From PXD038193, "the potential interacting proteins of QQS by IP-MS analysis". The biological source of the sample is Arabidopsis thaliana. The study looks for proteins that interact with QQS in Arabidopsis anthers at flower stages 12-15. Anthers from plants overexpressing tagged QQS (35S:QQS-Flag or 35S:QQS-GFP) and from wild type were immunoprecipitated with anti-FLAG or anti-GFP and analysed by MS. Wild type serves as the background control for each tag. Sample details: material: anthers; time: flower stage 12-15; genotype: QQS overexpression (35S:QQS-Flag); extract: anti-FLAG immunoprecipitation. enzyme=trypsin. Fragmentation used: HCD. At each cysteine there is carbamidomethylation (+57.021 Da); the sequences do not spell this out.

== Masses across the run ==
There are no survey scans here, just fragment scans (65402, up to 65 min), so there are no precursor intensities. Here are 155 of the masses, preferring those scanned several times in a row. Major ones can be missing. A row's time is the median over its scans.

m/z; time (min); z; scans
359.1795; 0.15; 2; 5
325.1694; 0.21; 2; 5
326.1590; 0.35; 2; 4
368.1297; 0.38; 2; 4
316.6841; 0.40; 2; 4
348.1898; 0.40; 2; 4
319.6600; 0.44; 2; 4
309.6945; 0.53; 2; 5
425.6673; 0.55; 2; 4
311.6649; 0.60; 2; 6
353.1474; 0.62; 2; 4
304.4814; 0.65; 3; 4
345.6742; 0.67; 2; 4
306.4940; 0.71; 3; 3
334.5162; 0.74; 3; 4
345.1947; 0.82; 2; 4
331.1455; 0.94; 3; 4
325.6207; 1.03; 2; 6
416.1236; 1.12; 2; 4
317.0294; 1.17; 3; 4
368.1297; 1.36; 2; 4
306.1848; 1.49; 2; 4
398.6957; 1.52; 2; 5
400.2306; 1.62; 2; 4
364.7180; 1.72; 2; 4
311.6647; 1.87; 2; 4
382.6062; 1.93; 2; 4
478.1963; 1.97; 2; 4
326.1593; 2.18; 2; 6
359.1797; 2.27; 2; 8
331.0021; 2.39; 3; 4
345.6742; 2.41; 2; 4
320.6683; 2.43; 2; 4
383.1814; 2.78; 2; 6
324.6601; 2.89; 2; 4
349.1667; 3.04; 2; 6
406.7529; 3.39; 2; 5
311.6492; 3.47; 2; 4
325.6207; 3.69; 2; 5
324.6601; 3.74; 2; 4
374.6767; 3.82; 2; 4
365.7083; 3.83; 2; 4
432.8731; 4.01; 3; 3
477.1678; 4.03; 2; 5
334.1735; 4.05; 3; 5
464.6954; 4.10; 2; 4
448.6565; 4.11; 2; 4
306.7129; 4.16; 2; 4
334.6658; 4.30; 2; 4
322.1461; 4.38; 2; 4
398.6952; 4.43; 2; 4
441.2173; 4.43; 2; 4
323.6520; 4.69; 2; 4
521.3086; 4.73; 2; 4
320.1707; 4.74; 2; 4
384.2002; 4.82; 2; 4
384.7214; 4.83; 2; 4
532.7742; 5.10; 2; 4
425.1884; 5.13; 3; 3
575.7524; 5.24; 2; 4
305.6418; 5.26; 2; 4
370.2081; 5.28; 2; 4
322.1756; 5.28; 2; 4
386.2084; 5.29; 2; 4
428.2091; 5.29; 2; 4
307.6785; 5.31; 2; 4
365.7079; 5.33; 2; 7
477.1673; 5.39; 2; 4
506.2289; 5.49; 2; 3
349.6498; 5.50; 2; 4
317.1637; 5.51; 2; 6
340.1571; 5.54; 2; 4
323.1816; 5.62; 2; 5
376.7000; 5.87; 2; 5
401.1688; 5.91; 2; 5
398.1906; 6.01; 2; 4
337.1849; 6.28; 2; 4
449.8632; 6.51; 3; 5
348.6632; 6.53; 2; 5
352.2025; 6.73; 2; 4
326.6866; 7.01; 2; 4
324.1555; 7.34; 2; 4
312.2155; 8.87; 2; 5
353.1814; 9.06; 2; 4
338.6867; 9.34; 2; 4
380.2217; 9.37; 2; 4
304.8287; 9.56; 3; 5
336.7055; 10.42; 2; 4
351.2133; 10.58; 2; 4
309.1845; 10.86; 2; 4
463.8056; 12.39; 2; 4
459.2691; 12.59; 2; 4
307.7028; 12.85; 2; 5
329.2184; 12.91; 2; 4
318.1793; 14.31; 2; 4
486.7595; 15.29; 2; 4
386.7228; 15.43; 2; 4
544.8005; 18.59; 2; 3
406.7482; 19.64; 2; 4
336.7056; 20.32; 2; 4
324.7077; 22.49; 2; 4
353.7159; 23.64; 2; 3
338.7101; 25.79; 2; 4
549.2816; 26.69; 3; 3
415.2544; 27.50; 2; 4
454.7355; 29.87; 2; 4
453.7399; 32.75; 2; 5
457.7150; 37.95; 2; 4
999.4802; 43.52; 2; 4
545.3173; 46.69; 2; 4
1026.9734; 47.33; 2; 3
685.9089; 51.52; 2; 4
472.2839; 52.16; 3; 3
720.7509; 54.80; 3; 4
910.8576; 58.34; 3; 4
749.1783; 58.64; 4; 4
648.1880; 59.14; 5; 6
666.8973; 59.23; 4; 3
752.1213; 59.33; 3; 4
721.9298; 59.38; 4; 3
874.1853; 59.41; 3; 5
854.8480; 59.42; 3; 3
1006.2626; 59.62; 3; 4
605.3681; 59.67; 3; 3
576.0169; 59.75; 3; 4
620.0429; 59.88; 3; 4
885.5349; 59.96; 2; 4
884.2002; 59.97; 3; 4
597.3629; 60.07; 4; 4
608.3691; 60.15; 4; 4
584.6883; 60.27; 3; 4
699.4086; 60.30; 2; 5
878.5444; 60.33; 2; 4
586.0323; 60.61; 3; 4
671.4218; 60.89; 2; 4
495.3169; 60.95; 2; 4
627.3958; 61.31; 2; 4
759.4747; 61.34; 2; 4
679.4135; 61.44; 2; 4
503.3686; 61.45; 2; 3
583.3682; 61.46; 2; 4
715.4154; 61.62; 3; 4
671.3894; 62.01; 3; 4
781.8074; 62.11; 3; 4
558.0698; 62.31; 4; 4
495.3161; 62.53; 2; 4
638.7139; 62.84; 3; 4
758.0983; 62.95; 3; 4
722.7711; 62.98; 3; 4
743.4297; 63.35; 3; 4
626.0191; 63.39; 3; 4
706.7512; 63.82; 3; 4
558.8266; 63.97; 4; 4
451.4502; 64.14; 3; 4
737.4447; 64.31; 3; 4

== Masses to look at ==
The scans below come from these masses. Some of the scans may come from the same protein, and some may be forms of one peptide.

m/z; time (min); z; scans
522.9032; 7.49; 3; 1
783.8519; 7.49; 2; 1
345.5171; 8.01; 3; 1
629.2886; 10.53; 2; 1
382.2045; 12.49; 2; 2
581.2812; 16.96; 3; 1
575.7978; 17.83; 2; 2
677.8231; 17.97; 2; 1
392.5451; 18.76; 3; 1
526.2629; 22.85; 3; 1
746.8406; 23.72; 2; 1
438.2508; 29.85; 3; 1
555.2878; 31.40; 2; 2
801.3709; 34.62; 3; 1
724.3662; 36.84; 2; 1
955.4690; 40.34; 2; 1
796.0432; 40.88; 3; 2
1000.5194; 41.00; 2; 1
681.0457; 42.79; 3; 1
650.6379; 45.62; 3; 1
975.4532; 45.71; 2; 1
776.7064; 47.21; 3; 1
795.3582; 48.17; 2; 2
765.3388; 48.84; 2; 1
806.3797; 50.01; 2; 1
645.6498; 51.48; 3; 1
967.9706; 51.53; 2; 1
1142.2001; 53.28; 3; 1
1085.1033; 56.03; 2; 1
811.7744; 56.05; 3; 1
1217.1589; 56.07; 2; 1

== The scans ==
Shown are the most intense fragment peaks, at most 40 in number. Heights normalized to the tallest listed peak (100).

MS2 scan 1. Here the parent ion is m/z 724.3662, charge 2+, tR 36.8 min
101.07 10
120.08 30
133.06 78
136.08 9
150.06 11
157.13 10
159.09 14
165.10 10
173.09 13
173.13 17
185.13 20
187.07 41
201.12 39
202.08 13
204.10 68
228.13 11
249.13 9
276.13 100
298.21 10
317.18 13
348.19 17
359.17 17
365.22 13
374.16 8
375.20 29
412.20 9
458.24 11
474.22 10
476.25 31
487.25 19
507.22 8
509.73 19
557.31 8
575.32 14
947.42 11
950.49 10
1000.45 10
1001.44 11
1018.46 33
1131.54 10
Top hit: ATSNICTAQALLAN 99%
Source protein: Glycine dehydrogenase (decarboxylating) 1, mitochondrial (GLDP1, Q94B78) (or a close relative)
Explained peaks:
101.07 10 imm Q
120.08 30 ?
133.06 78 y1
136.08 9 ?
150.06 11 ?
157.13 10 ?
159.09 14 ?
165.10 10 ?
173.09 13 b2
173.13 17 ?
185.13 20 ?
187.07 41 y2-NH3
201.12 39 ?
202.08 13 ?
204.10 68 y2
228.13 11 ?
249.13 9 ?
276.13 100 ?
298.21 10 int ALL
317.18 13 y3
348.19 17 ?
359.17 17 ?
365.22 13 ?
374.16 8 b4
375.20 29 ?
412.20 9 ?
458.24 11 ?
474.22 10 ?
476.25 31 ?
487.25 19 b5
507.22 8 ?
509.73 19 ?
557.31 8 ?
575.32 14 ?
947.42 11 b9
950.49 10 ?
1000.45 10 b10-H2O
1001.44 11 b10-NH3
1018.46 33 b10
1131.54 10 b11

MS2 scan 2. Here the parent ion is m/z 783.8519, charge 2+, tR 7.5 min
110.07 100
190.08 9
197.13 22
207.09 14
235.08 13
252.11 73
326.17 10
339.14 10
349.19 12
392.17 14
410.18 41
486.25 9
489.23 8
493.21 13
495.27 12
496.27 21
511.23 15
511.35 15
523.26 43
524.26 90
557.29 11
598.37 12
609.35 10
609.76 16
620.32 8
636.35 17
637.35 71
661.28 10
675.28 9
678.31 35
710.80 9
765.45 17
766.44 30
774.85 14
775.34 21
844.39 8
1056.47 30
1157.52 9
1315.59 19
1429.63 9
Top hit: HNSATPDEQTHMAK 99%
Source protein: Glycine dehydrogenase (decarboxylating) 1, mitochondrial (GLDP1, Q94B78)
Explained peaks:
110.07 100 imm H
190.08 9 ?
197.13 22 ?
207.09 14 ?
235.08 13 b2-NH3
252.11 73 b2
326.17 10 ?
339.14 10 b3
349.19 12 y3
392.17 14 b4-H2O
410.18 41 b4
486.25 9 y4
489.23 8 ?
493.21 13 b5-H2O
495.27 12 ?
496.27 21 ?
511.23 15 b5
511.35 15 ?
523.26 43 ?
524.26 90 ?
557.29 11 ?
598.37 12 ?
609.35 10 ?
609.76 16 b11²⁺
620.32 8 ?
636.35 17 ?
637.35 71 ?
661.28 10 ?
675.28 9 b12²⁺
678.31 35 ?
710.80 9 b13²⁺
765.45 17 ?
766.44 30 ?
774.85 14 precursor-H2O²⁺
775.34 21 precursor-NH3²⁺
844.39 8 y7
1056.47 30 y9
1157.52 9 y10
1315.59 19 y12
1429.63 9 y13

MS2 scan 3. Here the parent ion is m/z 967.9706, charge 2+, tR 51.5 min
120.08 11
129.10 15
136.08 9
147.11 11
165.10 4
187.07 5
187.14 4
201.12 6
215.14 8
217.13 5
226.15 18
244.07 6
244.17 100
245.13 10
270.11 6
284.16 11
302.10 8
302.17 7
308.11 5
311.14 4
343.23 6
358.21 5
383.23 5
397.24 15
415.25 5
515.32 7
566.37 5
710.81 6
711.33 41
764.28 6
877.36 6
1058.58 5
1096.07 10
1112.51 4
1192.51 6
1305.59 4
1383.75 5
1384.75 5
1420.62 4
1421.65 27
Top hit: FCGFDHIDSLIDATVPK 99%
Source protein: Glycine dehydrogenase (decarboxylating) 1, mitochondrial (GLDP1, Q94B78)
Explained peaks:
120.08 11 imm F
129.10 15 y1-H2O
136.08 9 ?
147.11 11 y1
165.10 4 ?
187.07 5 int DA
187.14 4 ?
201.12 6 int SL
215.14 8 ?
217.13 5 ?
226.15 18 y2-H2O
244.07 6 ?
244.17 100 y2
245.13 10 ?
270.11 6 ?
284.16 11 ?
302.10 8 ?
302.17 7 ?
308.11 5 b2
311.14 4 ?
343.23 6 y3
358.21 5 ?
383.23 5 ?
397.24 15 ?
415.25 5 ?
515.32 7 y5
566.37 5 ?
710.81 6 b12²⁺
711.33 41 ?
764.28 6 b6
877.36 6 b7
1058.58 5 y10
1096.07 10 ?
1112.51 4 ?
1192.51 6 b10
1305.59 4 b11
1383.75 5 ?
1384.75 5 ?
1420.62 4 b12
1421.65 27 ?

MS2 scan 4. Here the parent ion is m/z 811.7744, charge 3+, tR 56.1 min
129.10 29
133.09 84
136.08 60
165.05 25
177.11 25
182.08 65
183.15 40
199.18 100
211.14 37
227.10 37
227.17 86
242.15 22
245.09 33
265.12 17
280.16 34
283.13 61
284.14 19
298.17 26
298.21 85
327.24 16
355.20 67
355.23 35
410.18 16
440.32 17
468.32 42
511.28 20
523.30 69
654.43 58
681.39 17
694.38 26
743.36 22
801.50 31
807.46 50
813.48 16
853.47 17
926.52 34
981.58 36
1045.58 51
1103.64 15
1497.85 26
Top hit: TAPLGAISAAPWGSALILPISYTY 60%
Source protein: Glycine dehydrogenase (decarboxylating) 1, mitochondrial (GLDP1, Q94B78), if the peptide is right
Explained peaks:
129.10 29 ?
133.09 84 ?
136.08 60 imm Y
165.05 25 ?
177.11 25 ?
182.08 65 y1
183.15 40 ?
199.18 100 ?
211.14 37 ?
227.10 37 ?
227.17 86 ?
242.15 22 a3
245.09 33 ?
265.12 17 y2-H2O
280.16 34 ?
283.13 61 y2
284.14 19 ?
298.17 26 ?
298.21 85 ?
327.24 16 ?
355.20 67 ?
355.23 35 ?
410.18 16 ?
440.32 17 ?
468.32 42 ?
511.28 20 b6
523.30 69 ?
654.43 58 ?
681.39 17 ?
694.38 26 ?
743.36 22 y6
801.50 31 ?
807.46 50 ?
813.48 16 ?
853.47 17 b10
926.52 34 ?
981.58 36 ?
1045.58 51 ?
1103.64 15 ?
1497.85 26 ?

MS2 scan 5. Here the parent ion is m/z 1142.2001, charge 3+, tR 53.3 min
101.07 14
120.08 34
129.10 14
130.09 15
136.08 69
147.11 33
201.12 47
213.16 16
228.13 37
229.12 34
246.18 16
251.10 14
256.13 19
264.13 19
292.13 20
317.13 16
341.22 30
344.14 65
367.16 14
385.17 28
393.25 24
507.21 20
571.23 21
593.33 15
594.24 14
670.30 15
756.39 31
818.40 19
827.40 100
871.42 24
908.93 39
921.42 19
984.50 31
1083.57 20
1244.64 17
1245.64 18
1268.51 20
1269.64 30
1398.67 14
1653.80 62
Top hit: DIDYSSGDVCGVLVQYPGTEGEVLDYAEFVK 99%
Source protein: Glycine dehydrogenase (decarboxylating) 1, mitochondrial (GLDP1, Q94B78)
Explained peaks:
101.07 14 imm Q
120.08 34 imm F
129.10 14 y1-H2O
130.09 15 y1-NH3
136.08 69 imm Y
147.11 33 y1
201.12 47 a2
213.16 16 int VL
228.13 37 int VQ
229.12 34 b2
246.18 16 y2
251.10 14 int YS
256.13 19 int PGT
264.13 19 int QY-CO
292.13 20 int QY
317.13 16 int VCG
341.22 30 int LVQ
344.14 65 b3
367.16 14 ?
385.17 28 int PGTE
393.25 24 y3
507.21 20 b4
571.23 21 int PGTEGE
593.33 15 y5
594.24 14 b5
670.30 15 ?
756.39 31 y6
818.40 19 y15-H2O²⁺
827.40 100 y15²⁺
871.42 24 y7
908.93 39 y16²⁺
921.42 19 ?
984.50 31 y8
1083.57 20 y9
1244.64 17 ?
1245.64 18 ?
1268.51 20 b12
1269.64 30 y11
1398.67 14 y12
1653.80 62 y15

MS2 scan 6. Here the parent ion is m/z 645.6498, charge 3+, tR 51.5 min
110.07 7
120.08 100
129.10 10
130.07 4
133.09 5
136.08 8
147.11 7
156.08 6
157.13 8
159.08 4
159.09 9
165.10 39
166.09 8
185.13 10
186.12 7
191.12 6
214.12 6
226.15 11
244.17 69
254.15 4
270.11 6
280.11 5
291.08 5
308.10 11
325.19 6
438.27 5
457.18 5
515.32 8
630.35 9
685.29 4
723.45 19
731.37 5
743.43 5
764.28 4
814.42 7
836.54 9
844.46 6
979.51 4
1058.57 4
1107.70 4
The same neutral mass as scan 3, at another charge and at about the same time. The peaks in common include that scan's b2, b6, y1, y2, y5 and y10.
Top hit: FCGFDHIDSLIDATVPK 99%
Source protein: Glycine dehydrogenase (decarboxylating) 1, mitochondrial (GLDP1, Q94B78)
Explained peaks:
110.07 7 imm H
120.08 100 imm F
129.10 10 y1-H2O
130.07 4 ?
133.09 5 ?
136.08 8 ?
147.11 7 y1
156.08 6 ?
157.13 8 ?
159.08 4 ?
159.09 9 ?
165.10 39 ?
166.09 8 ?
185.13 10 ?
186.12 7 ?
191.12 6 ?
214.12 6 ?
226.15 11 y2-H2O
244.17 69 y2
254.15 4 ?
270.11 6 ?
280.11 5 a2
291.08 5 ?
308.10 11 b2
325.19 6 ?
438.27 5 ?
457.18 5 int GFDH
515.32 8 y5
630.35 9 y6
685.29 4 ?
723.45 19 ?
731.37 5 ?
743.43 5 y7
764.28 4 b6
814.42 7 y15²⁺
836.54 9 ?
844.46 6 ?
979.51 4 ?
1058.57 4 y10
1107.70 4 ?

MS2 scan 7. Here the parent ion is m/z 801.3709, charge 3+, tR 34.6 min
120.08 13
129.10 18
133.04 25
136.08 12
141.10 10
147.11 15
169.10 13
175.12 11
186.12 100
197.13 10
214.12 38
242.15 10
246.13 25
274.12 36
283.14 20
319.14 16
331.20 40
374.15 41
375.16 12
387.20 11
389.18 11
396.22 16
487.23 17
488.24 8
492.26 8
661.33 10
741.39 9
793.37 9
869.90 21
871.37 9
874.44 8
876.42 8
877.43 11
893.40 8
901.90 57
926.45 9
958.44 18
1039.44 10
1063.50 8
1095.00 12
Top hit: NVCIIPVSAHGTNPASAAM(+15.99)CGMK 70% or NVCIIPVSAHGTNPASAAMCGM(+15.99)K 15%
Source protein: Glycine dehydrogenase (decarboxylating) 1, mitochondrial (GLDP1, Q94B78) (or a close relative)
Explained peaks (best match):
120.08 13 ?
129.10 18 y1-H2O
133.04 25 imm C(cam)
136.08 12 ?
141.10 10 int PA-CO
147.11 15 y1
169.10 13 int PA
175.12 11 ?
186.12 100 a2
197.13 10 int PV
214.12 38 b2
242.15 10 ?
246.13 25 int CI-CO
274.12 36 int CI
283.14 20 int NPA
319.14 16 ?
331.20 40 ?
374.15 41 b3
375.16 12 ?
387.20 11 int CII
389.18 11 ?
396.22 16 ?
487.23 17 b4
488.24 8 ?
492.26 8 int PVSAH
661.33 10 ?
741.39 9 ?
793.37 9 ?
869.90 21 y18-CH4SO²⁺
871.37 9 ?
874.44 8 ?
876.42 8 ?
877.43 11 ?
893.40 8 ?
901.90 57 y18²⁺
926.45 9 y19-CH4SO²⁺
958.44 18 y19²⁺
1039.44 10 y10
1063.50 8 ?
1095.00 12 y21²⁺

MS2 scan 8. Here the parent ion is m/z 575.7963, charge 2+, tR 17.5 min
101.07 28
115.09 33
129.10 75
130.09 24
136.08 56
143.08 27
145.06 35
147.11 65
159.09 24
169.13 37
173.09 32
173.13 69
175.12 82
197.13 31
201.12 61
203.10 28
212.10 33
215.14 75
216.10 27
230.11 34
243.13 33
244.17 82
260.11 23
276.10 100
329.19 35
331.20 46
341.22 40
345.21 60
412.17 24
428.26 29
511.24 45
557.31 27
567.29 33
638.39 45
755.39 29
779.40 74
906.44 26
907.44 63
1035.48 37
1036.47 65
Top hit: AATQSQEFLR 75%
Source protein: Phosphoinositide phosphatase SAC3 (SAC3, Q7XZU2) (or a close relative), if the peptide is right
Explained peaks:
101.07 28 imm Q
115.09 33 a2
129.10 75 ?
130.09 24 ?
136.08 56 ?
143.08 27 b2
145.06 35 ?
147.11 65 ?
159.09 24 ?
169.13 37 ?
173.09 32 ?
173.13 69 ?
175.12 82 y1
197.13 31 ?
201.12 61 ?
203.10 28 ?
212.10 33 ?
215.14 75 ?
216.10 27 ?
230.11 34 ?
243.13 33 ?
244.17 82 ?
260.11 23 ?
276.10 100 ?
329.19 35 ?
331.20 46 ?
341.22 40 ?
345.21 60 ?
412.17 24 ?
428.26 29 ?
511.24 45 ?
557.31 27 ?
567.29 33 precursor-NH3²⁺
638.39 45 ?
755.39 29 ?
779.40 74 y6
906.44 26 ?
907.44 63 ?
1035.48 37 ?
1036.47 65 ?

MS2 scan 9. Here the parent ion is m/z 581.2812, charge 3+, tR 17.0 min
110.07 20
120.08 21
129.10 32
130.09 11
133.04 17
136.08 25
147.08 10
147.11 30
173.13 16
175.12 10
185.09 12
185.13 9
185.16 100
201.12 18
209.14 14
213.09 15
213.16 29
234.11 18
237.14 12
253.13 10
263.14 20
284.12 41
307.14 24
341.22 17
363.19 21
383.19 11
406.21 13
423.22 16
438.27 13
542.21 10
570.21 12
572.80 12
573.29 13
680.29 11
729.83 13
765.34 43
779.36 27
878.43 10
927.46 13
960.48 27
Top hit: VIASNCHPQTIDVCK 90%
Source protein: Glycine dehydrogenase (decarboxylating) 1, mitochondrial (GLDP1, Q94B78) (or a close relative)
Explained peaks:
110.07 20 imm H
120.08 21 ?
129.10 32 y1-H2O
130.09 11 y1-NH3
133.04 17 imm C(cam)
136.08 25 ?
147.08 10 ?
147.11 30 y1
173.13 16 ?
175.12 10 ?
185.09 12 ?
185.13 9 ?
185.16 100 a2
201.12 18 ?
209.14 14 ?
213.09 15 ?
213.16 29 b2
234.11 18 ?
237.14 12 ?
253.13 10 ?
263.14 20 ?
284.12 41 ?
307.14 24 y2
341.22 17 ?
363.19 21 ?
383.19 11 ?
406.21 13 y3
423.22 16 ?
438.27 13 ?
542.21 10 ?
570.21 12 ?
572.80 12 ?
573.29 13 ?
680.29 11 ?
729.83 13 y12²⁺
765.34 43 y13²⁺
779.36 27 ?
878.43 10 ?
927.46 13 ?
960.48 27 y8

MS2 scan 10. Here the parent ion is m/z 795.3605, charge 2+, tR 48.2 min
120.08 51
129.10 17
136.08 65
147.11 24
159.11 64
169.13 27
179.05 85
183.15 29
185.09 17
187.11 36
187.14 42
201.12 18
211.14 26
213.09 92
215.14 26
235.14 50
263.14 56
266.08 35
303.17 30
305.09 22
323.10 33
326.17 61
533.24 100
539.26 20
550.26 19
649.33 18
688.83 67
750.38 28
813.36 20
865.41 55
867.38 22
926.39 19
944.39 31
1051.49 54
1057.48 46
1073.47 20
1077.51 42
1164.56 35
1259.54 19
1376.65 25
Top hit: DLSLCHSMIPLGSC 90%
Source protein: Glycine dehydrogenase (decarboxylating) 1, mitochondrial (GLDP1, Q94B78) (or a close relative)
Explained peaks:
120.08 51 ?
129.10 17 ?
136.08 65 ?
147.11 24 ?
159.11 64 ?
169.13 27 ?
179.05 85 y1
183.15 29 ?
185.09 17 ?
187.11 36 ?
187.14 42 ?
201.12 18 a2
211.14 26 ?
213.09 92 ?
215.14 26 ?
235.14 50 ?
263.14 56 ?
266.08 35 y2
303.17 30 ?
305.09 22 y3-H2O
323.10 33 y3
326.17 61 ?
533.24 100 y5
539.26 20 ?
550.26 19 ?
649.33 18 ?
688.83 67 ?
750.38 28 ?
813.36 20 b7
865.41 55 ?
867.38 22 ?
926.39 19 b8-H2O
944.39 31 b8
1051.49 54 ?
1057.48 46 b9
1073.47 20 ?
1077.51 42 ?
1164.56 35 ?
1259.54 19 ?
1376.65 25 ?

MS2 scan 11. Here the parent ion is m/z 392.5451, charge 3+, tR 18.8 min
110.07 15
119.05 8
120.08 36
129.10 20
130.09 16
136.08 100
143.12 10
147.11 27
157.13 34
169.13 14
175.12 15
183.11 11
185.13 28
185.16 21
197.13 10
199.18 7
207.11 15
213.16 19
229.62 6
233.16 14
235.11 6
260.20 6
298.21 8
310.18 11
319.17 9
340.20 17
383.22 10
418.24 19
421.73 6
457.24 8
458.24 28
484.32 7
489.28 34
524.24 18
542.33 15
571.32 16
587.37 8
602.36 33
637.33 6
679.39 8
Top hit: YAVYHGPAGLK 99%
Source protein: Glycine dehydrogenase (decarboxylating) 1, mitochondrial (GLDP1, Q94B78)
Explained peaks:
110.07 15 imm H
119.05 8 ?
120.08 36 ?
129.10 20 y1-H2O
130.09 16 y1-NH3
136.08 100 imm Y
143.12 10 ?
147.11 27 y1
157.13 34 ?
169.13 14 ?
175.12 15 ?
183.11 11 ?
185.13 28 ?
185.16 21 ?
197.13 10 ?
199.18 7 ?
207.11 15 a2
213.16 19 ?
229.62 6 ?
233.16 14 ?
235.11 6 b2
260.20 6 y2
298.21 8 ?
310.18 11 ?
319.17 9 ?
340.20 17 y7²⁺
383.22 10 ?
418.24 19 ?
421.73 6 y8²⁺
457.24 8 ?
458.24 28 ?
484.32 7 ?
489.28 34 ?
524.24 18 ?
542.33 15 y6
571.32 16 ?
587.37 8 ?
602.36 33 ?
637.33 6 ?
679.39 8 y7

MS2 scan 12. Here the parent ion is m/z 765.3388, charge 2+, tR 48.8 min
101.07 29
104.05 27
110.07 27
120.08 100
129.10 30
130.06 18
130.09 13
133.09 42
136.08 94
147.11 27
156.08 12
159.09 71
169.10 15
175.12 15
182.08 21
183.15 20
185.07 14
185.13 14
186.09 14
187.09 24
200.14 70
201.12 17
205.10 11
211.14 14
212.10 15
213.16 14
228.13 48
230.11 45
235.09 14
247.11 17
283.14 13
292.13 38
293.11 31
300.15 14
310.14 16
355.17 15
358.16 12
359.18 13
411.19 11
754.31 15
Top hit: NIMENPAWYTQY 75%
Source protein: Glycine dehydrogenase (decarboxylating) 1, mitochondrial (GLDP1, Q94B78) (or a close relative), if the peptide is right
Explained peaks:
101.07 29 imm Q
104.05 27 imm M
110.07 27 ?
120.08 100 ?
129.10 30 ?
130.06 18 ?
130.09 13 ?
133.09 42 ?
136.08 94 imm Y
147.11 27 ?
156.08 12 ?
159.09 71 imm W
169.10 15 ?
175.12 15 ?
182.08 21 y1
183.15 20 ?
185.07 14 ?
185.13 14 ?
186.09 14 ?
187.09 24 ?
200.14 70 a2
201.12 17 ?
205.10 11 ?
211.14 14 ?
212.10 15 ?
213.16 14 ?
228.13 48 b2
230.11 45 ?
235.09 14 ?
247.11 17 ?
283.14 13 int NPA
292.13 38 y2-H2O
293.11 31 y2-NH3
300.15 14 ?
310.14 16 y2
355.17 15 int PAW
358.16 12 ?
359.18 13 b3
411.19 11 y3
754.31 15 ?

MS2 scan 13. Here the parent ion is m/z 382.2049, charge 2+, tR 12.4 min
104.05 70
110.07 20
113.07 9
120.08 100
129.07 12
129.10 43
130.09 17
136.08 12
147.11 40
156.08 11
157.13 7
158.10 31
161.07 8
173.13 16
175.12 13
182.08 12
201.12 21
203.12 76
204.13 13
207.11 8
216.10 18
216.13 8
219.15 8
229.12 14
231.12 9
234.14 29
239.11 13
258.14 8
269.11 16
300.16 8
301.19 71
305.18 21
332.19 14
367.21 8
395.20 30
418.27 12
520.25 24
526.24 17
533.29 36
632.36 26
Top hit: MVDLASK 99%
Source protein: Glycine dehydrogenase (decarboxylating) 1, mitochondrial (GLDP1, Q94B78)
Explained peaks:
104.05 70 imm M
110.07 20 ?
113.07 9 ?
120.08 100 ?
129.07 12 ?
129.10 43 y1-H2O
130.09 17 y1-NH3
136.08 12 ?
147.11 40 y1
156.08 11 ?
157.13 7 ?
158.10 31 ?
161.07 8 ?
173.13 16 ?
175.12 13 ?
182.08 12 ?
201.12 21 y4-NH3²⁺
203.12 76 a2
204.13 13 ?
207.11 8 ?
216.10 18 ?
216.13 8 y2-H2O
219.15 8 ?
229.12 14 int DL
231.12 9 b2
234.14 29 y2
239.11 13 ?
258.14 8 y5-H2O²⁺
269.11 16 ?
300.16 8 int DLA
301.19 71 ?
305.18 21 y3
332.19 14 ?
367.21 8 ?
395.20 30 ?
418.27 12 y4
520.25 24 ?
526.24 17 ?
533.29 36 y5
632.36 26 y6

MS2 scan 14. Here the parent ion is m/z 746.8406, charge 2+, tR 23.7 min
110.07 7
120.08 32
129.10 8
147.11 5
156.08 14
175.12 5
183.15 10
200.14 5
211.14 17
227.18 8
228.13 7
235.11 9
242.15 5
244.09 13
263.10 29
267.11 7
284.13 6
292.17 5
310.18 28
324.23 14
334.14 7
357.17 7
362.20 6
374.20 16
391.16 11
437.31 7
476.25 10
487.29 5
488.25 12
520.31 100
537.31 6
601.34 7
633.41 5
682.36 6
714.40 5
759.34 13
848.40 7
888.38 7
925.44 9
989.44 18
Top hit: FDAGLTESQM(+15.99)IQH 99%
Source protein: Glycine dehydrogenase (decarboxylating) 1, mitochondrial (GLDP1, Q94B78)
Explained peaks:
110.07 7 imm H
120.08 32 imm F
129.10 8 ?
147.11 5 ?
156.08 14 y1
175.12 5 ?
183.15 10 ?
200.14 5 ?
211.14 17 ?
227.18 8 ?
228.13 7 ?
235.11 9 a2
242.15 5 int AGL
244.09 13 int DAG
263.10 29 b2
267.11 7 y2-NH3
284.13 6 y2
292.17 5 ?
310.18 28 ?
324.23 14 ?
334.14 7 b3
357.17 7 int DAGL
362.20 6 ?
374.20 16 ?
391.16 11 b4
437.31 7 ?
476.25 10 ?
487.29 5 ?
488.25 12 ?
520.31 100 ?
537.31 6 ?
601.34 7 ?
633.41 5 ?
682.36 6 ?
714.40 5 ?
759.34 13 y6
848.40 7 ?
888.38 7 y7
925.44 9 y8-CH4SO
989.44 18 y8

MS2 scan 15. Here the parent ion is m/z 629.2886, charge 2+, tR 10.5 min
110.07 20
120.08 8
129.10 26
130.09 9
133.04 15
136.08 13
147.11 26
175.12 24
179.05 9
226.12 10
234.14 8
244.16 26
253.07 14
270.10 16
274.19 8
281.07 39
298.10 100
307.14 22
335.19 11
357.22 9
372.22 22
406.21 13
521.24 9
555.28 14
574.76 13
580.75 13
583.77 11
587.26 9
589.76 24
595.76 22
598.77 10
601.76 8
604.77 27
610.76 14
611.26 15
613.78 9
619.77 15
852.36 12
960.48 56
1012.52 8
Against scan 9, this peptide measures about 484.26 Da lighter. Recurring here: scan 9's y1, y2, y3 and y8.
Top hit: CHPQTIDVCK 99%
Source protein: Glycine dehydrogenase (decarboxylating) 1, mitochondrial (GLDP1, Q94B78) (or a close relative)
Explained peaks:
110.07 20 imm H
120.08 8 ?
129.10 26 y1-H2O
130.09 9 y1-NH3
133.04 15 a1
136.08 13 ?
147.11 26 y1
175.12 24 ?
179.05 9 ?
226.12 10 int PQ
234.14 8 ?
244.16 26 ?
253.07 14 ?
270.10 16 a2
274.19 8 ?
281.07 39 ?
298.10 100 b2
307.14 22 y2
335.19 11 ?
357.22 9 ?
372.22 22 ?
406.21 13 y3
521.24 9 y4
555.28 14 int PQTID
574.76 13 ?
580.75 13 ?
583.77 11 ?
587.26 9 ?
589.76 24 ?
595.76 22 ?
598.77 10 ?
601.76 8 ?
604.77 27 ?
610.76 14 ?
611.26 15 ?
613.78 9 ?
619.77 15 ?
852.36 12 b7
960.48 56 y8
1012.52 8 ?

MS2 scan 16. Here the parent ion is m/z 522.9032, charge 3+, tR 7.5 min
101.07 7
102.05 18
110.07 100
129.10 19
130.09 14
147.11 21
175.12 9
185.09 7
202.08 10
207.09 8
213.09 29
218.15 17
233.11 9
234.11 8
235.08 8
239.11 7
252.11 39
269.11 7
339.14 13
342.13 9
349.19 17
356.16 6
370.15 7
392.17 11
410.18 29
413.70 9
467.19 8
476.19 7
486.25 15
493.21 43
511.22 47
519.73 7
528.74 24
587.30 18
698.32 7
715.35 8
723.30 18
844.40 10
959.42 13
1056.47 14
The same neutral mass as scan 2, in a different charge state and at about the same time. The peaks in common include that scan's b2, b3, b4, b5, y3, y4, y7 and y9.
Top hit: HNSATPDEQTHMAK 99%
Source protein: Glycine dehydrogenase (decarboxylating) 1, mitochondrial (GLDP1, Q94B78)
Explained peaks:
101.07 7 imm Q
102.05 18 imm E
110.07 100 imm H
129.10 19 y1-H2O
130.09 14 y1-NH3
147.11 21 y1
175.12 9 ?
185.09 7 int PD-CO
202.08 10 int NS
207.09 8 ?
213.09 29 int PD
218.15 17 y2
233.11 9 ?
234.11 8 ?
235.08 8 b2-NH3
239.11 7 int TH
252.11 39 b2
269.11 7 int HM
339.14 13 b3
342.13 9 int PDE
349.19 17 y3
356.16 6 ?
370.15 7 int THM
392.17 11 b4-H2O
410.18 29 b4
413.70 9 y7-H2O²⁺
467.19 8 ?
476.19 7 ?
486.25 15 y4
493.21 43 b5-H2O
511.22 47 b5
519.73 7 y9-H2O²⁺
528.74 24 y9²⁺
587.30 18 y5
698.32 7 ?
715.35 8 y6
723.30 18 b7
844.40 10 y7
959.42 13 y8
1056.47 14 y9

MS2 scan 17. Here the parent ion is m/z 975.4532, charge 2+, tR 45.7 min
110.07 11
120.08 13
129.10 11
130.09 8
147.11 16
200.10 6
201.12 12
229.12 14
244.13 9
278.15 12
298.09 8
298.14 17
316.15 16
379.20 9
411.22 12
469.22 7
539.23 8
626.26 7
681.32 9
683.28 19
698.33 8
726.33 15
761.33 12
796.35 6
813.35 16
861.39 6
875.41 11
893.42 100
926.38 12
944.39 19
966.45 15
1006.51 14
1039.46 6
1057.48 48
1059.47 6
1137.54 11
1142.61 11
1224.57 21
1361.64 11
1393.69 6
Against scan 10, the neutral mass is about 360.19 Da heavier. The peaks in common include scan 10's b7, b8 and b9. Shifted by that mass: that scan's y1 to 539.23 (y4 here), y2 to 626.26 (y5 here), y3 to 683.28 (y6 here), y5 to 893.42 (y8 here).
Top hit: DLSLCHSMIPLGSCTMK 99%
Source protein: Glycine dehydrogenase (decarboxylating) 1, mitochondrial (GLDP1, Q94B78) (or a close relative)
Explained peaks:
110.07 11 imm H
120.08 13 ?
129.10 11 y1-H2O
130.09 8 y1-NH3
147.11 16 y1
200.10 6 ?
201.12 12 a2
229.12 14 b2
244.13 9 ?
278.15 12 y2
298.09 8 int CH
298.14 17 b3-H2O
316.15 16 b3
379.20 9 y3
411.22 12 b4-H2O
469.22 7 ?
539.23 8 y4
626.26 7 y5
681.32 9 y12²⁺
683.28 19 y6
698.33 8 a6
726.33 15 b6
761.33 12 y13²⁺
796.35 6 ?
813.35 16 b7
861.39 6 y15²⁺
875.41 11 y8-H2O
893.42 100 y8
926.38 12 b8-H2O
944.39 19 b8
966.45 15 precursor-H2O²⁺
1006.51 14 y9
1039.46 6 b9-H2O
1057.48 48 b9
1059.47 6 ?
1137.54 11 y10
1142.61 11 ?
1224.57 21 y11
1361.64 11 y12
1393.69 6 ?

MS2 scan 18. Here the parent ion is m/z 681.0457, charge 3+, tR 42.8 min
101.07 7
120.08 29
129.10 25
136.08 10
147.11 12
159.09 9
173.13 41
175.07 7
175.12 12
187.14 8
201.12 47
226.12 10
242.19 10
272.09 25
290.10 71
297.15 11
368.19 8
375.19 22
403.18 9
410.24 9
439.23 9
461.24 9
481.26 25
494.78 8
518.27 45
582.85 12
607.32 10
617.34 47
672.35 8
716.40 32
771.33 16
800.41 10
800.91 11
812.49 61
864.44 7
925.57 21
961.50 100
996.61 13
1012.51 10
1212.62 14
Top hit: TVLKPPGEFGADIVVGSAQR 90%
Source protein: Glycine dehydrogenase (decarboxylating) 1, mitochondrial (GLDP1, Q94B78)
Explained peaks:
101.07 7 imm Q
120.08 29 imm F
129.10 25 ?
136.08 10 ?
147.11 12 ?
159.09 9 ?
173.13 41 a2
175.07 7 ?
175.12 12 y1
187.14 8 ?
201.12 47 b2
226.12 10 ?
242.19 10 ?
272.09 25 ?
290.10 71 ?
297.15 11 ?
368.19 8 ?
375.19 22 ?
403.18 9 ?
410.24 9 ?
439.23 9 ?
461.24 9 y4
481.26 25 ?
494.78 8 ?
518.27 45 y5
582.85 12 ?
607.32 10 ?
617.34 47 y6
672.35 8 ?
716.40 32 y7
771.33 16 ?
800.41 10 y16²⁺
800.91 11 y16²⁺ 13C
812.49 61 ?
864.44 7 ?
925.57 21 ?
961.50 100 ?
996.61 13 ?
1012.51 10 ?
1212.62 14 b12

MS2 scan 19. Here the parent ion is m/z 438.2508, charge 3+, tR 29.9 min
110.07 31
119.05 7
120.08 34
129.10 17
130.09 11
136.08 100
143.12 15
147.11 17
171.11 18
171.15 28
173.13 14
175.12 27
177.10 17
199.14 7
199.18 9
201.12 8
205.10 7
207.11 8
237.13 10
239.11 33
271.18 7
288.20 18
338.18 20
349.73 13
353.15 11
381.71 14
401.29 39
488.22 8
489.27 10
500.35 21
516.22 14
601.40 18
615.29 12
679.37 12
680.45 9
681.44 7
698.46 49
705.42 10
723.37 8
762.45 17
Top hit: YNTHVPTVILR 99%
Source protein: Glycine dehydrogenase (decarboxylating) 1, mitochondrial (GLDP1, Q94B78)
Explained peaks:
110.07 31 imm H
119.05 7 ?
120.08 34 ?
129.10 17 ?
130.09 11 ?
136.08 100 imm Y
143.12 15 ?
147.11 17 ?
171.11 18 ?
171.15 28 ?
173.13 14 int TV-CO
175.12 27 y1
177.10 17 ?
199.14 7 ?
199.18 9 ?
201.12 8 int TV
205.10 7 ?
207.11 8 ?
237.13 10 int HV
239.11 33 int TH
271.18 7 y2-NH3
288.20 18 y2
338.18 20 int THV
349.73 13 y6²⁺
353.15 11 int NTH
381.71 14 ?
401.29 39 y3
488.22 8 a4
489.27 10 ?
500.35 21 y4
516.22 14 b4
601.40 18 y5
615.29 12 b5
679.37 12 ?
680.45 9 ?
681.44 7 ?
698.46 49 y6
705.42 10 ?
723.37 8 ?
762.45 17 ?

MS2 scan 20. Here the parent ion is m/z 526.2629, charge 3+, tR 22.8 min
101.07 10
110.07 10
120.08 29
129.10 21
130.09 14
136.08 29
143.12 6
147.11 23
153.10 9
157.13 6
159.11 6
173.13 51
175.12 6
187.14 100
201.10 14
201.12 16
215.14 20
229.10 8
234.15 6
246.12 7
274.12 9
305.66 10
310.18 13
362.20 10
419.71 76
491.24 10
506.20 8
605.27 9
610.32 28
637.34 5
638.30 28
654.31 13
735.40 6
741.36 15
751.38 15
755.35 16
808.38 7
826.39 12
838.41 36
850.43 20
Top hit: GGPHAAFLATSQEYK 99%
Source protein: Glycine dehydrogenase (decarboxylating) 1, mitochondrial (GLDP1, Q94B78) (or a close relative)
Explained peaks:
101.07 10 imm Q
110.07 10 imm H
120.08 29 imm F
129.10 21 y1-H2O
130.09 14 y1-NH3
136.08 29 imm Y
143.12 6 ?
147.11 23 y1
153.10 9 ?
157.13 6 ?
159.11 6 ?
173.13 51 ?
175.12 6 ?
187.14 100 ?
201.10 14 ?
201.12 16 ?
215.14 20 ?
229.10 8 ?
234.15 6 ?
246.12 7 b6²⁺
274.12 9 ?
305.66 10 ?
310.18 13 y2
362.20 10 ?
419.71 76 ?
491.24 10 b6
506.20 8 ?
605.27 9 ?
610.32 28 ?
637.34 5 int PHAAFL
638.30 28 b7
654.31 13 y5
735.40 6 ?
741.36 15 ?
751.38 15 b8
755.35 16 y6
808.38 7 y7-H2O
826.39 12 y7
838.41 36 ?
850.43 20 ?

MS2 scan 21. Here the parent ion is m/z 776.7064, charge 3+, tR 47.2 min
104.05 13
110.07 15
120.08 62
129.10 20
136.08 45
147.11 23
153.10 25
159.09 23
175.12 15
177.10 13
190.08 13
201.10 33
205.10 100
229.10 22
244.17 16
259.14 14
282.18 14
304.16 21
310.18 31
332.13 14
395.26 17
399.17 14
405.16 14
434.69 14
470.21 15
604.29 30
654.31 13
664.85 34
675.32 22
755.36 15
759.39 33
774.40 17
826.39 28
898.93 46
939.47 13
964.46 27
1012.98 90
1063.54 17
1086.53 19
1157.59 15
Relative to scan 20, this peptide measures about 751.33 Da heavier. Shared peaks include that scan's y1, y2, y5, y6 and y7.
Top hit: FGVPMGYGGPHAAFLATSQEYK 99%
Source protein: Glycine dehydrogenase (decarboxylating) 1, mitochondrial (GLDP1, Q94B78) (or a close relative)
Explained peaks:
104.05 13 imm M
110.07 15 imm H
120.08 62 imm F
129.10 20 y1-H2O
136.08 45 imm Y
147.11 23 y1
153.10 25 ?
159.09 23 ?
175.12 15 ?
177.10 13 a2
190.08 13 ?
201.10 33 int PM-CO
205.10 100 b2
229.10 22 int PM
244.17 16 ?
259.14 14 ?
282.18 14 ?
304.16 21 b3
310.18 31 y2
332.13 14 ?
395.26 17 ?
399.17 14 ?
405.16 14 ?
434.69 14 ?
470.21 15 ?
604.29 30 ?
654.31 13 y5
664.85 34 ?
675.32 22 ?
755.36 15 y6
759.39 33 ?
774.40 17 ?
826.39 28 y7
898.93 46 y17²⁺
939.47 13 y8
964.46 27 y18²⁺
1012.98 90 y19²⁺
1063.54 17 ?
1086.53 19 y9
1157.59 15 y10

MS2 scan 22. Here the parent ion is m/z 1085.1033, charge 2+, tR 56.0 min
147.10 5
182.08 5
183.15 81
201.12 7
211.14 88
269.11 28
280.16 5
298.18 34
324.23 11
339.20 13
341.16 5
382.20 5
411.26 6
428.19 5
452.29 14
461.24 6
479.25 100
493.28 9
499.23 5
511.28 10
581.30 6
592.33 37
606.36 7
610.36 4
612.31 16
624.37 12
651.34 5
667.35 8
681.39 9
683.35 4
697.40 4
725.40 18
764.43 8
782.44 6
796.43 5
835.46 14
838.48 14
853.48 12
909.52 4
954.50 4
Top hit: TAPLGAISAAPWGSALILPISY 90%
Source protein: Glycine dehydrogenase (decarboxylating) 1, mitochondrial (GLDP1, Q94B78)
Explained peaks:
147.10 5 ?
182.08 5 y1
183.15 81 int PL-CO
201.12 7 int IS
211.14 88 int PL
269.11 28 y2
280.16 5 int PIS-H2O
298.18 34 int PIS
324.23 11 int ILP
339.20 13 int APLG
341.16 5 int PWG
382.20 5 y3
411.26 6 int LPIS
428.19 5 int PWGS
452.29 14 int PLGAI
461.24 6 y4-H2O
479.25 100 y4
493.28 9 b6-H2O
499.23 5 int PWGSA
511.28 10 b6
581.30 6 ?
592.33 37 y5
606.36 7 b7-H2O
610.36 4 ?
612.31 16 int PWGSAL
624.37 12 b7
651.34 5 ?
667.35 8 ?
681.39 9 ?
683.35 4 ?
697.40 4 ?
725.40 18 ?
764.43 8 b9-H2O
782.44 6 b9
796.43 5 ?
835.46 14 b10-H2O
838.48 14 ?
853.48 12 b10
909.52 4 ?
954.50 4 ?

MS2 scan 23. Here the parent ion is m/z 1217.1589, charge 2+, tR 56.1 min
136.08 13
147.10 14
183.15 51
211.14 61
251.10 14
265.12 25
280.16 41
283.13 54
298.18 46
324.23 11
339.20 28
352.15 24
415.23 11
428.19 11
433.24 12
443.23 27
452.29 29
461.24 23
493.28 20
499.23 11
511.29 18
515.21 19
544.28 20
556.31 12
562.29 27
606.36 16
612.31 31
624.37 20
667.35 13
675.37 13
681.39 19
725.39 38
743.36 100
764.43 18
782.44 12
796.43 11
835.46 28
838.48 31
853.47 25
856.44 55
Compared with scan 22, this peptide measures about 264.11 Da heavier. Recurring here: scan 22's b6, b7, b9 and b10. Moved by the same mass: that scan's y4 to 743.36 (y6 here), y5 to 856.44 (y7 here).
Top hit: TAPLGAISAAPWGSALILPISYTY 90%
Source protein: Glycine dehydrogenase (decarboxylating) 1, mitochondrial (GLDP1, Q94B78)
Explained peaks:
136.08 13 imm Y
147.10 14 ?
183.15 51 int PL-CO
211.14 61 int PL
251.10 14 int SY
265.12 25 y2-H2O
280.16 41 int PIS-H2O
283.13 54 y2
298.18 46 int PIS
324.23 11 int ILP
339.20 28 int APLG
352.15 24 int SYT
415.23 11 ?
428.19 11 ?
433.24 12 ?
443.23 27 ?
452.29 29 int PLGAI
461.24 23 int PISY
493.28 20 b6-H2O
499.23 11 int PWGSA
511.29 18 b6
515.21 19 y4-H2O
544.28 20 ?
556.31 12 ?
562.29 27 int PISYT
606.36 16 b7-H2O
612.31 31 int PWGSAL
624.37 20 b7
667.35 13 ?
675.37 13 ?
681.39 19 ?
725.39 38 ?
743.36 100 y6
764.43 18 b9-H2O
782.44 12 b9
796.43 11 ?
835.46 28 b10-H2O
838.48 31 ?
853.47 25 b10
856.44 55 y7

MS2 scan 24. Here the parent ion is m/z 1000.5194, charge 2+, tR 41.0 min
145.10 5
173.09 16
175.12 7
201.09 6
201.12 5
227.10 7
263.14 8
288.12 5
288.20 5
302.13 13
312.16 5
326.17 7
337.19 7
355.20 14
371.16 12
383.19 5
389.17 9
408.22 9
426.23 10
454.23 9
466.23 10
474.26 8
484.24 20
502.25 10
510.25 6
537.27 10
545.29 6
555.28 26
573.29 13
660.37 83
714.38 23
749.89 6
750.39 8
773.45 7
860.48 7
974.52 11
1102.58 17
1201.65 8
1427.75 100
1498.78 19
Top hit: TAESLAPEVQNSIPSSLTR 99%
Source protein: Glycine dehydrogenase (decarboxylating) 1, mitochondrial (GLDP1, Q94B78)
Explained peaks:
145.10 5 a2
173.09 16 b2
175.12 7 y1
201.09 6 int AE
201.12 5 int SL
227.10 7 int PE
263.14 8 ?
288.12 5 int AES
288.20 5 ?
302.13 13 b3
312.16 5 ?
326.17 7 int PEV
337.19 7 ?
355.20 14 ?
371.16 12 b4-H2O
383.19 5 ?
389.17 9 b4
408.22 9 ?
426.23 10 ?
454.23 9 int PEVQ
466.23 10 ?
474.26 8 a5
484.24 20 b5-H2O
502.25 10 b5
510.25 6 ?
537.27 10 ?
545.29 6 a6
555.28 26 b6-H2O
573.29 13 b6
660.37 83 y6
714.38 23 y13²⁺
749.89 6 y14²⁺
750.39 8 y14²⁺ 13C
773.45 7 y7
860.48 7 y8
974.52 11 y9
1102.58 17 y10
1201.65 8 y11
1427.75 100 y13
1498.78 19 y14

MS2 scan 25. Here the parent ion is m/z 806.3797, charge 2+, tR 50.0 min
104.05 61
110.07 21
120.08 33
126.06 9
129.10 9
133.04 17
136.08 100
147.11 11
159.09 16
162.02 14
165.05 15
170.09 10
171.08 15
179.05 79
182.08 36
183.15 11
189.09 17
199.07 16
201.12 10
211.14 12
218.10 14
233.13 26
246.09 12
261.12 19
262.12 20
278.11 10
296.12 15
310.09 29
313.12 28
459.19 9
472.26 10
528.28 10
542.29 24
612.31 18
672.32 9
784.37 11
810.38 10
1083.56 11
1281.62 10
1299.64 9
Top hit: ESPYLTHPIFNMY 90%
Source protein: Glycine dehydrogenase (decarboxylating) 1, mitochondrial (GLDP1, Q94B78) (or a close relative)
Explained peaks:
104.05 61 imm M
110.07 21 imm H
120.08 33 imm F
126.06 9 ?
129.10 9 ?
133.04 17 ?
136.08 100 imm Y
147.11 11 ?
159.09 16 ?
162.02 14 ?
165.05 15 ?
170.09 10 ?
171.08 15 ?
179.05 79 ?
182.08 36 y1
183.15 11 int PI-CO
189.09 17 a2
199.07 16 b2-H2O
201.12 10 ?
211.14 12 int PI
218.10 14 int NM-CO
233.13 26 int PY-CO
246.09 12 int NM
261.12 19 int PY
262.12 20 int FN
278.11 10 ?
296.12 15 b3-H2O
310.09 29 ?
313.12 28 y2
459.19 9 b4-H2O
472.26 10 int PIFN
528.28 10 ?
542.29 24 ?
612.31 18 int PYLTH
672.32 9 ?
784.37 11 y6
810.38 10 b7-H2O
1083.56 11 ?
1281.62 10 b11-H2O
1299.64 9 b11

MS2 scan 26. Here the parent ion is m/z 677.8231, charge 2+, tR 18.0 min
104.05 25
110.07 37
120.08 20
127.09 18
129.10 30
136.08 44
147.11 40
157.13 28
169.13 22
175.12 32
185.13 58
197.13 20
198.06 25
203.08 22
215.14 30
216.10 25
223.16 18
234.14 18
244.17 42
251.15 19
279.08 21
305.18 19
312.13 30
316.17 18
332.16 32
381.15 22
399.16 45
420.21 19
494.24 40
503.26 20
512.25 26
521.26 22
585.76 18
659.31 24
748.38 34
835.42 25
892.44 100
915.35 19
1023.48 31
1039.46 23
Top hit: IAM(+15.99)MGSGGLTDASK 75% or IAMM(+15.99)GSGGLTDASK 25%
Source protein: Glycine dehydrogenase (decarboxylating) 1, mitochondrial (GLDP1, Q94B78) (or a close relative)
Explained peaks (best match):
104.05 25 imm M
110.07 37 ?
120.08 20 ?
127.09 18 ?
129.10 30 y1-H2O
136.08 44 ?
147.11 40 y1
157.13 28 a2
169.13 22 ?
175.12 32 ?
185.13 58 b2
197.13 20 int LT-H2O
198.06 25 ?
203.08 22 ?
215.14 30 int LT
216.10 25 ?
223.16 18 ?
234.14 18 y2
244.17 42 ?
251.15 19 ?
279.08 21 int M(+15.99)M
305.18 19 y3
312.13 30 ?
316.17 18 ?
332.16 32 b3
381.15 22 ?
399.16 45 ?
420.21 19 y4
494.24 40 ?
503.26 20 ?
512.25 26 y11²⁺
521.26 22 y5
585.76 18 y12²⁺
659.31 24 ?
748.38 34 y8
835.42 25 y9
892.44 100 y10
915.35 19 ?
1023.48 31 y11
1039.46 23 ?

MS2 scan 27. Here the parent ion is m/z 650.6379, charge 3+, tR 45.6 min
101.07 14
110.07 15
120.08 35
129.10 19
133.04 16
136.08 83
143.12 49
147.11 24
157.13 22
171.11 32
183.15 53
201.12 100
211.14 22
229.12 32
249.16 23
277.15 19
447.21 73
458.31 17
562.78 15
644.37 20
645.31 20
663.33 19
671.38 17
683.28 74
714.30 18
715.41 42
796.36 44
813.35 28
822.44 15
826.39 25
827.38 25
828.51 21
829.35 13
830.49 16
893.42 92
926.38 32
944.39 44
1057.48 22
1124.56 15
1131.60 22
Same neutral mass as scan 17, at another charge and at about the same time. The peaks in common include that scan's b2, b7, b8, b9, y1, y6 and y8.
Top hit: DLSLCHSMIPLGSCTMK 90%
Source protein: Glycine dehydrogenase (decarboxylating) 1, mitochondrial (GLDP1, Q94B78) (or a close relative)
Explained peaks:
101.07 14 ?
110.07 15 imm H
120.08 35 ?
129.10 19 y1-H2O
133.04 16 imm C(cam)
136.08 83 ?
143.12 49 ?
147.11 24 y1
157.13 22 ?
171.11 32 ?
183.15 53 int IP-CO
201.12 100 a2
211.14 22 int IP
229.12 32 b2
249.16 23 ?
277.15 19 ?
447.21 73 y8²⁺
458.31 17 ?
562.78 15 ?
644.37 20 ?
645.31 20 ?
663.33 19 ?
671.38 17 ?
683.28 74 y6
714.30 18 ?
715.41 42 ?
796.36 44 y7
813.35 28 b7
822.44 15 ?
826.39 25 ?
827.38 25 ?
828.51 21 ?
829.35 13 ?
830.49 16 ?
893.42 92 y8
926.38 32 b8-H2O
944.39 44 b8
1057.48 22 b9
1124.56 15 ?
1131.60 22 ?
Apparently also in the isolation window: AVDSTLAADLGLR, 2+, precursor 651.36. Ions: b2 171.11, y4 458.31, y6 644.37, y7 715.41, y11 1131.60

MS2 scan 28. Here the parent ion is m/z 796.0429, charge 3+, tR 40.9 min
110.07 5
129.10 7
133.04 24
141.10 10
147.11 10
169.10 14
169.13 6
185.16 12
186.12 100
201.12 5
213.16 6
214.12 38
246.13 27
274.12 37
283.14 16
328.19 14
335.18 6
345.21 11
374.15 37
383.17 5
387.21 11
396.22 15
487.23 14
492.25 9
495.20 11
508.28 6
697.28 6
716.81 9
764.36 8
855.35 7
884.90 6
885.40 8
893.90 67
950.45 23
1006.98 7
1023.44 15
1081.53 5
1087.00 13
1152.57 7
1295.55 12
Top hit: NVCIIPVSAHGTNPASAAMCGMK 99%
Source protein: Glycine dehydrogenase (decarboxylating) 1, mitochondrial (GLDP1, Q94B78) (or a close relative)
Explained peaks:
110.07 5 imm H
129.10 7 y1-H2O
133.04 24 imm C(cam)
141.10 10 int PA-CO
147.11 10 y1
169.10 14 int PA
169.13 6 ?
185.16 12 ?
186.12 100 a2
201.12 5 ?
213.16 6 ?
214.12 38 b2
246.13 27 int CI-CO
274.12 37 int CI
283.14 16 int NPA
328.19 14 ?
335.18 6 y3
345.21 11 ?
374.15 37 b3
383.17 5 ?
387.21 11 int CII
396.22 15 ?
487.23 14 b4
492.25 9 int PVSAH
495.20 11 y4
508.28 6 ?
697.28 6 y6
716.81 9 y14²⁺
764.36 8 ?
855.35 7 y8
884.90 6 y18-H2O²⁺
885.40 8 y18-NH3²⁺
893.90 67 y18²⁺
950.45 23 y19²⁺
1006.98 7 y20²⁺
1023.44 15 y10
1081.53 5 ?
1087.00 13 y21²⁺
1152.57 7 ?
1295.55 12 y13

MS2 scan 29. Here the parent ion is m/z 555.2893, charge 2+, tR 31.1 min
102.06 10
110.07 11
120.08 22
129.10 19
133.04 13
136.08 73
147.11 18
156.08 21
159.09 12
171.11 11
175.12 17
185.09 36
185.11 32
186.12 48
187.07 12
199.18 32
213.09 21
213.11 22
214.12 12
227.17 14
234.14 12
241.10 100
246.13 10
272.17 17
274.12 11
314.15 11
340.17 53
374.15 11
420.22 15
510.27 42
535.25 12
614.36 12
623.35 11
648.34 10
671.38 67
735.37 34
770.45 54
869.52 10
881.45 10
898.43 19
Top hit: NVCIIPVSAH 80%
Source protein: Glycine dehydrogenase (decarboxylating) 1, mitochondrial (GLDP1, Q94B78) (or a close relative), if the peptide is right
Explained peaks:
102.06 10 ?
110.07 11 imm H
120.08 22 ?
129.10 19 ?
133.04 13 imm C(cam)
136.08 73 ?
147.11 18 ?
156.08 21 y1
159.09 12 ?
171.11 11 ?
175.12 17 ?
185.09 36 ?
185.11 32 ?
186.12 48 a2
187.07 12 ?
199.18 32 ?
213.09 21 ?
213.11 22 ?
214.12 12 b2
227.17 14 ?
234.14 12 ?
241.10 100 ?
246.13 10 ?
272.17 17 ?
274.12 11 ?
314.15 11 y3
340.17 53 ?
374.15 11 b3
420.22 15 ?
510.27 42 y5
535.25 12 ?
614.36 12 ?
623.35 11 y6
648.34 10 ?
671.38 67 ?
735.37 34 ?
770.45 54 ?
869.52 10 ?
881.45 10 ?
898.43 19 ?

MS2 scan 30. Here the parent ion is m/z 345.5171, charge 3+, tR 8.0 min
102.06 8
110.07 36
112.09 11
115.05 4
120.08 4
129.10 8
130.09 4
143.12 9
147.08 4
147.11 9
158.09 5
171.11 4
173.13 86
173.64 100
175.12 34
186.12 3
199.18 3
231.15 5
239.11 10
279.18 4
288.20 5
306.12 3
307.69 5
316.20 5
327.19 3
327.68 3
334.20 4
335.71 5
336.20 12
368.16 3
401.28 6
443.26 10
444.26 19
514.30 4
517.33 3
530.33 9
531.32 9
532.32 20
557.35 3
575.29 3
Top hit: HTEHELLR 99%
Source protein: Glycine dehydrogenase (decarboxylating) 1, mitochondrial (GLDP1, Q94B78) (or a close relative)
Explained peaks:
102.06 8 imm E
110.07 36 imm H
112.09 11 imm R-NH3
115.05 4 ?
120.08 4 ?
129.10 8 ?
130.09 4 ?
143.12 9 ?
147.08 4 ?
147.11 9 ?
158.09 5 y1-NH3
171.11 4 ?
173.13 86 ?
173.64 100 ?
175.12 34 y1
186.12 3 ?
199.18 3 ?
231.15 5 ?
239.11 10 b2
279.18 4 ?
288.20 5 y2
306.12 3 ?
307.69 5 ?
316.20 5 ?
327.19 3 ?
327.68 3 ?
334.20 4 y5²⁺
335.71 5 ?
336.20 12 ?
368.16 3 b3
401.28 6 y3
443.26 10 ?
444.26 19 ?
514.30 4 ?
517.33 3 ?
530.33 9 y4
531.32 9 ?
532.32 20 ?
557.35 3 ?
575.29 3 ?

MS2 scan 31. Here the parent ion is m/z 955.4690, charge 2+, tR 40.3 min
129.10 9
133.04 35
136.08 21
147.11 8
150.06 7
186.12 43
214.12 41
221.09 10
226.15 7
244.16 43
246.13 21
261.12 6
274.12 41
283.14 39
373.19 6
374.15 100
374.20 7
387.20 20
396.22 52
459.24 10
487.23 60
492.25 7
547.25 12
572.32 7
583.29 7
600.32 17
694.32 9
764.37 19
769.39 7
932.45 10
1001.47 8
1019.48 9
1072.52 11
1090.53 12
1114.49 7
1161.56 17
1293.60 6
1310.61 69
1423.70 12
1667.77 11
Compared with scan 28, the neutral mass is about 476.18 Da lighter. Shared peaks include scan 28's b2, b3 and b4. Moved by the same mass: that scan's y6 to 221.09 (y2 here), y10 to 547.25 (y6 here).
Top hit: NVCIIPVSAHGTNPASAAM 90%
Source protein: Glycine dehydrogenase (decarboxylating) 1, mitochondrial (GLDP1, Q94B78) (or a close relative)
Explained peaks:
129.10 9 ?
133.04 35 imm C(cam)
136.08 21 ?
147.11 8 ?
150.06 7 y1
186.12 43 a2
214.12 41 b2
221.09 10 y2
226.15 7 ?
244.16 43 ?
246.13 21 ?
261.12 6 ?
274.12 41 y3-H2O
283.14 39 int NPA
373.19 6 int VCI
374.15 100 b3
374.20 7 ?
387.20 20 int CII
396.22 52 ?
459.24 10 a4
487.23 60 b4
492.25 7 int PVSAH
547.25 12 y6
572.32 7 a5
583.29 7 b5-NH3
600.32 17 b5
694.32 9 ?
764.37 19 ?
769.39 7 ?
932.45 10 ?
1001.47 8 ?
1019.48 9 ?
1072.52 11 ?
1090.53 12 ?
1114.49 7 y12
1161.56 17 ?
1293.60 6 ?
1310.61 69 y14
1423.70 12 y15
1667.77 11 ?

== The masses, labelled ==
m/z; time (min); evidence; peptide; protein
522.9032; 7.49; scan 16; HNSATPDEQTHMAK; GLDP1
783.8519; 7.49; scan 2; HNSATPDEQTHMAK; GLDP1
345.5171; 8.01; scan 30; HTEHELLR; GLDP1 (or a close relative)
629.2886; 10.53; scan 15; CHPQTIDVCK; GLDP1 (or a close relative)
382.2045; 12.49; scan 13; MVDLASK; GLDP1
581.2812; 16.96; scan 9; VIASNCHPQTIDVCK; GLDP1 (or a close relative)
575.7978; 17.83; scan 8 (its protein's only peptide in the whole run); AATQSQEFLR (uncertain); SAC3 (or a close relative), if the peptide is right (rests on one peptide)
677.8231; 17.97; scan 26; IAM(+15.99)MGSGGLTDASK (site uncertain); GLDP1 (or a close relative)
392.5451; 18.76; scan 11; YAVYHGPAGLK; GLDP1
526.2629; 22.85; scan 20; GGPHAAFLATSQEYK; GLDP1 (or a close relative)
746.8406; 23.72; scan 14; FDAGLTESQM(+15.99)IQH; GLDP1
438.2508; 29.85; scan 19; YNTHVPTVILR; GLDP1
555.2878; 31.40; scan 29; NVCIIPVSAH (uncertain); GLDP1 (or a close relative), if the peptide is right
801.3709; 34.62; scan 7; NVCIIPVSAHGTNPASAAM(+15.99)CGMK (site uncertain); GLDP1 (or a close relative)
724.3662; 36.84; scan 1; ATSNICTAQALLAN; GLDP1 (or a close relative)
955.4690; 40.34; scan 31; NVCIIPVSAHGTNPASAAM; GLDP1 (or a close relative)
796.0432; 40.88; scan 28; NVCIIPVSAHGTNPASAAMCGMK; GLDP1 (or a close relative)
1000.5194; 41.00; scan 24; TAESLAPEVQNSIPSSLTR; GLDP1
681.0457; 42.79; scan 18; TVLKPPGEFGADIVVGSAQR; GLDP1
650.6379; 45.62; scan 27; DLSLCHSMIPLGSCTMK; GLDP1 (or a close relative)
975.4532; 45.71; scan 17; DLSLCHSMIPLGSCTMK; GLDP1 (or a close relative)
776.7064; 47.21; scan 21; FGVPMGYGGPHAAFLATSQEYK; GLDP1 (or a close relative)
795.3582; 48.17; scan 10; DLSLCHSMIPLGSC; GLDP1 (or a close relative)
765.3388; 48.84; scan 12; NIMENPAWYTQY (uncertain); GLDP1 (or a close relative), if the peptide is right
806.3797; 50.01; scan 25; ESPYLTHPIFNMY; GLDP1 (or a close relative)
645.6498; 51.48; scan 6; FCGFDHIDSLIDATVPK; GLDP1
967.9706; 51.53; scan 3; FCGFDHIDSLIDATVPK; GLDP1
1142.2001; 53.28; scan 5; DIDYSSGDVCGVLVQYPGTEGEVLDYAEFVK; GLDP1
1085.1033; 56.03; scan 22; TAPLGAISAAPWGSALILPISY; GLDP1
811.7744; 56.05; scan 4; TAPLGAISAAPWGSALILPISYTY (uncertain); GLDP1, if the peptide is right
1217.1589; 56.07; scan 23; TAPLGAISAAPWGSALILPISYTY; GLDP1

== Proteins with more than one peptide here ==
- Scans 1, 2, 3, 5, 6, 7, 9, 10, 11, 13, 14, 15, 16, 17, 18, 19, 20, 21, 22, 23, 24, 25, 26, 27, 28, 30 and 31: 23 peptides of Glycine dehydrogenase (decarboxylating) 1, mitochondrial (GLDP1, Q94B78). These scans cover residues 83-113, 125-144, 157-167, 240-254, 271-301, 320-361, 397-410, 415-425, 517-556, 565-581, 662-684 and 817-854 of its 1037 residues. 12 of the peptides could also come from a close relative. Scans 4, 12 and 29 may belong here too.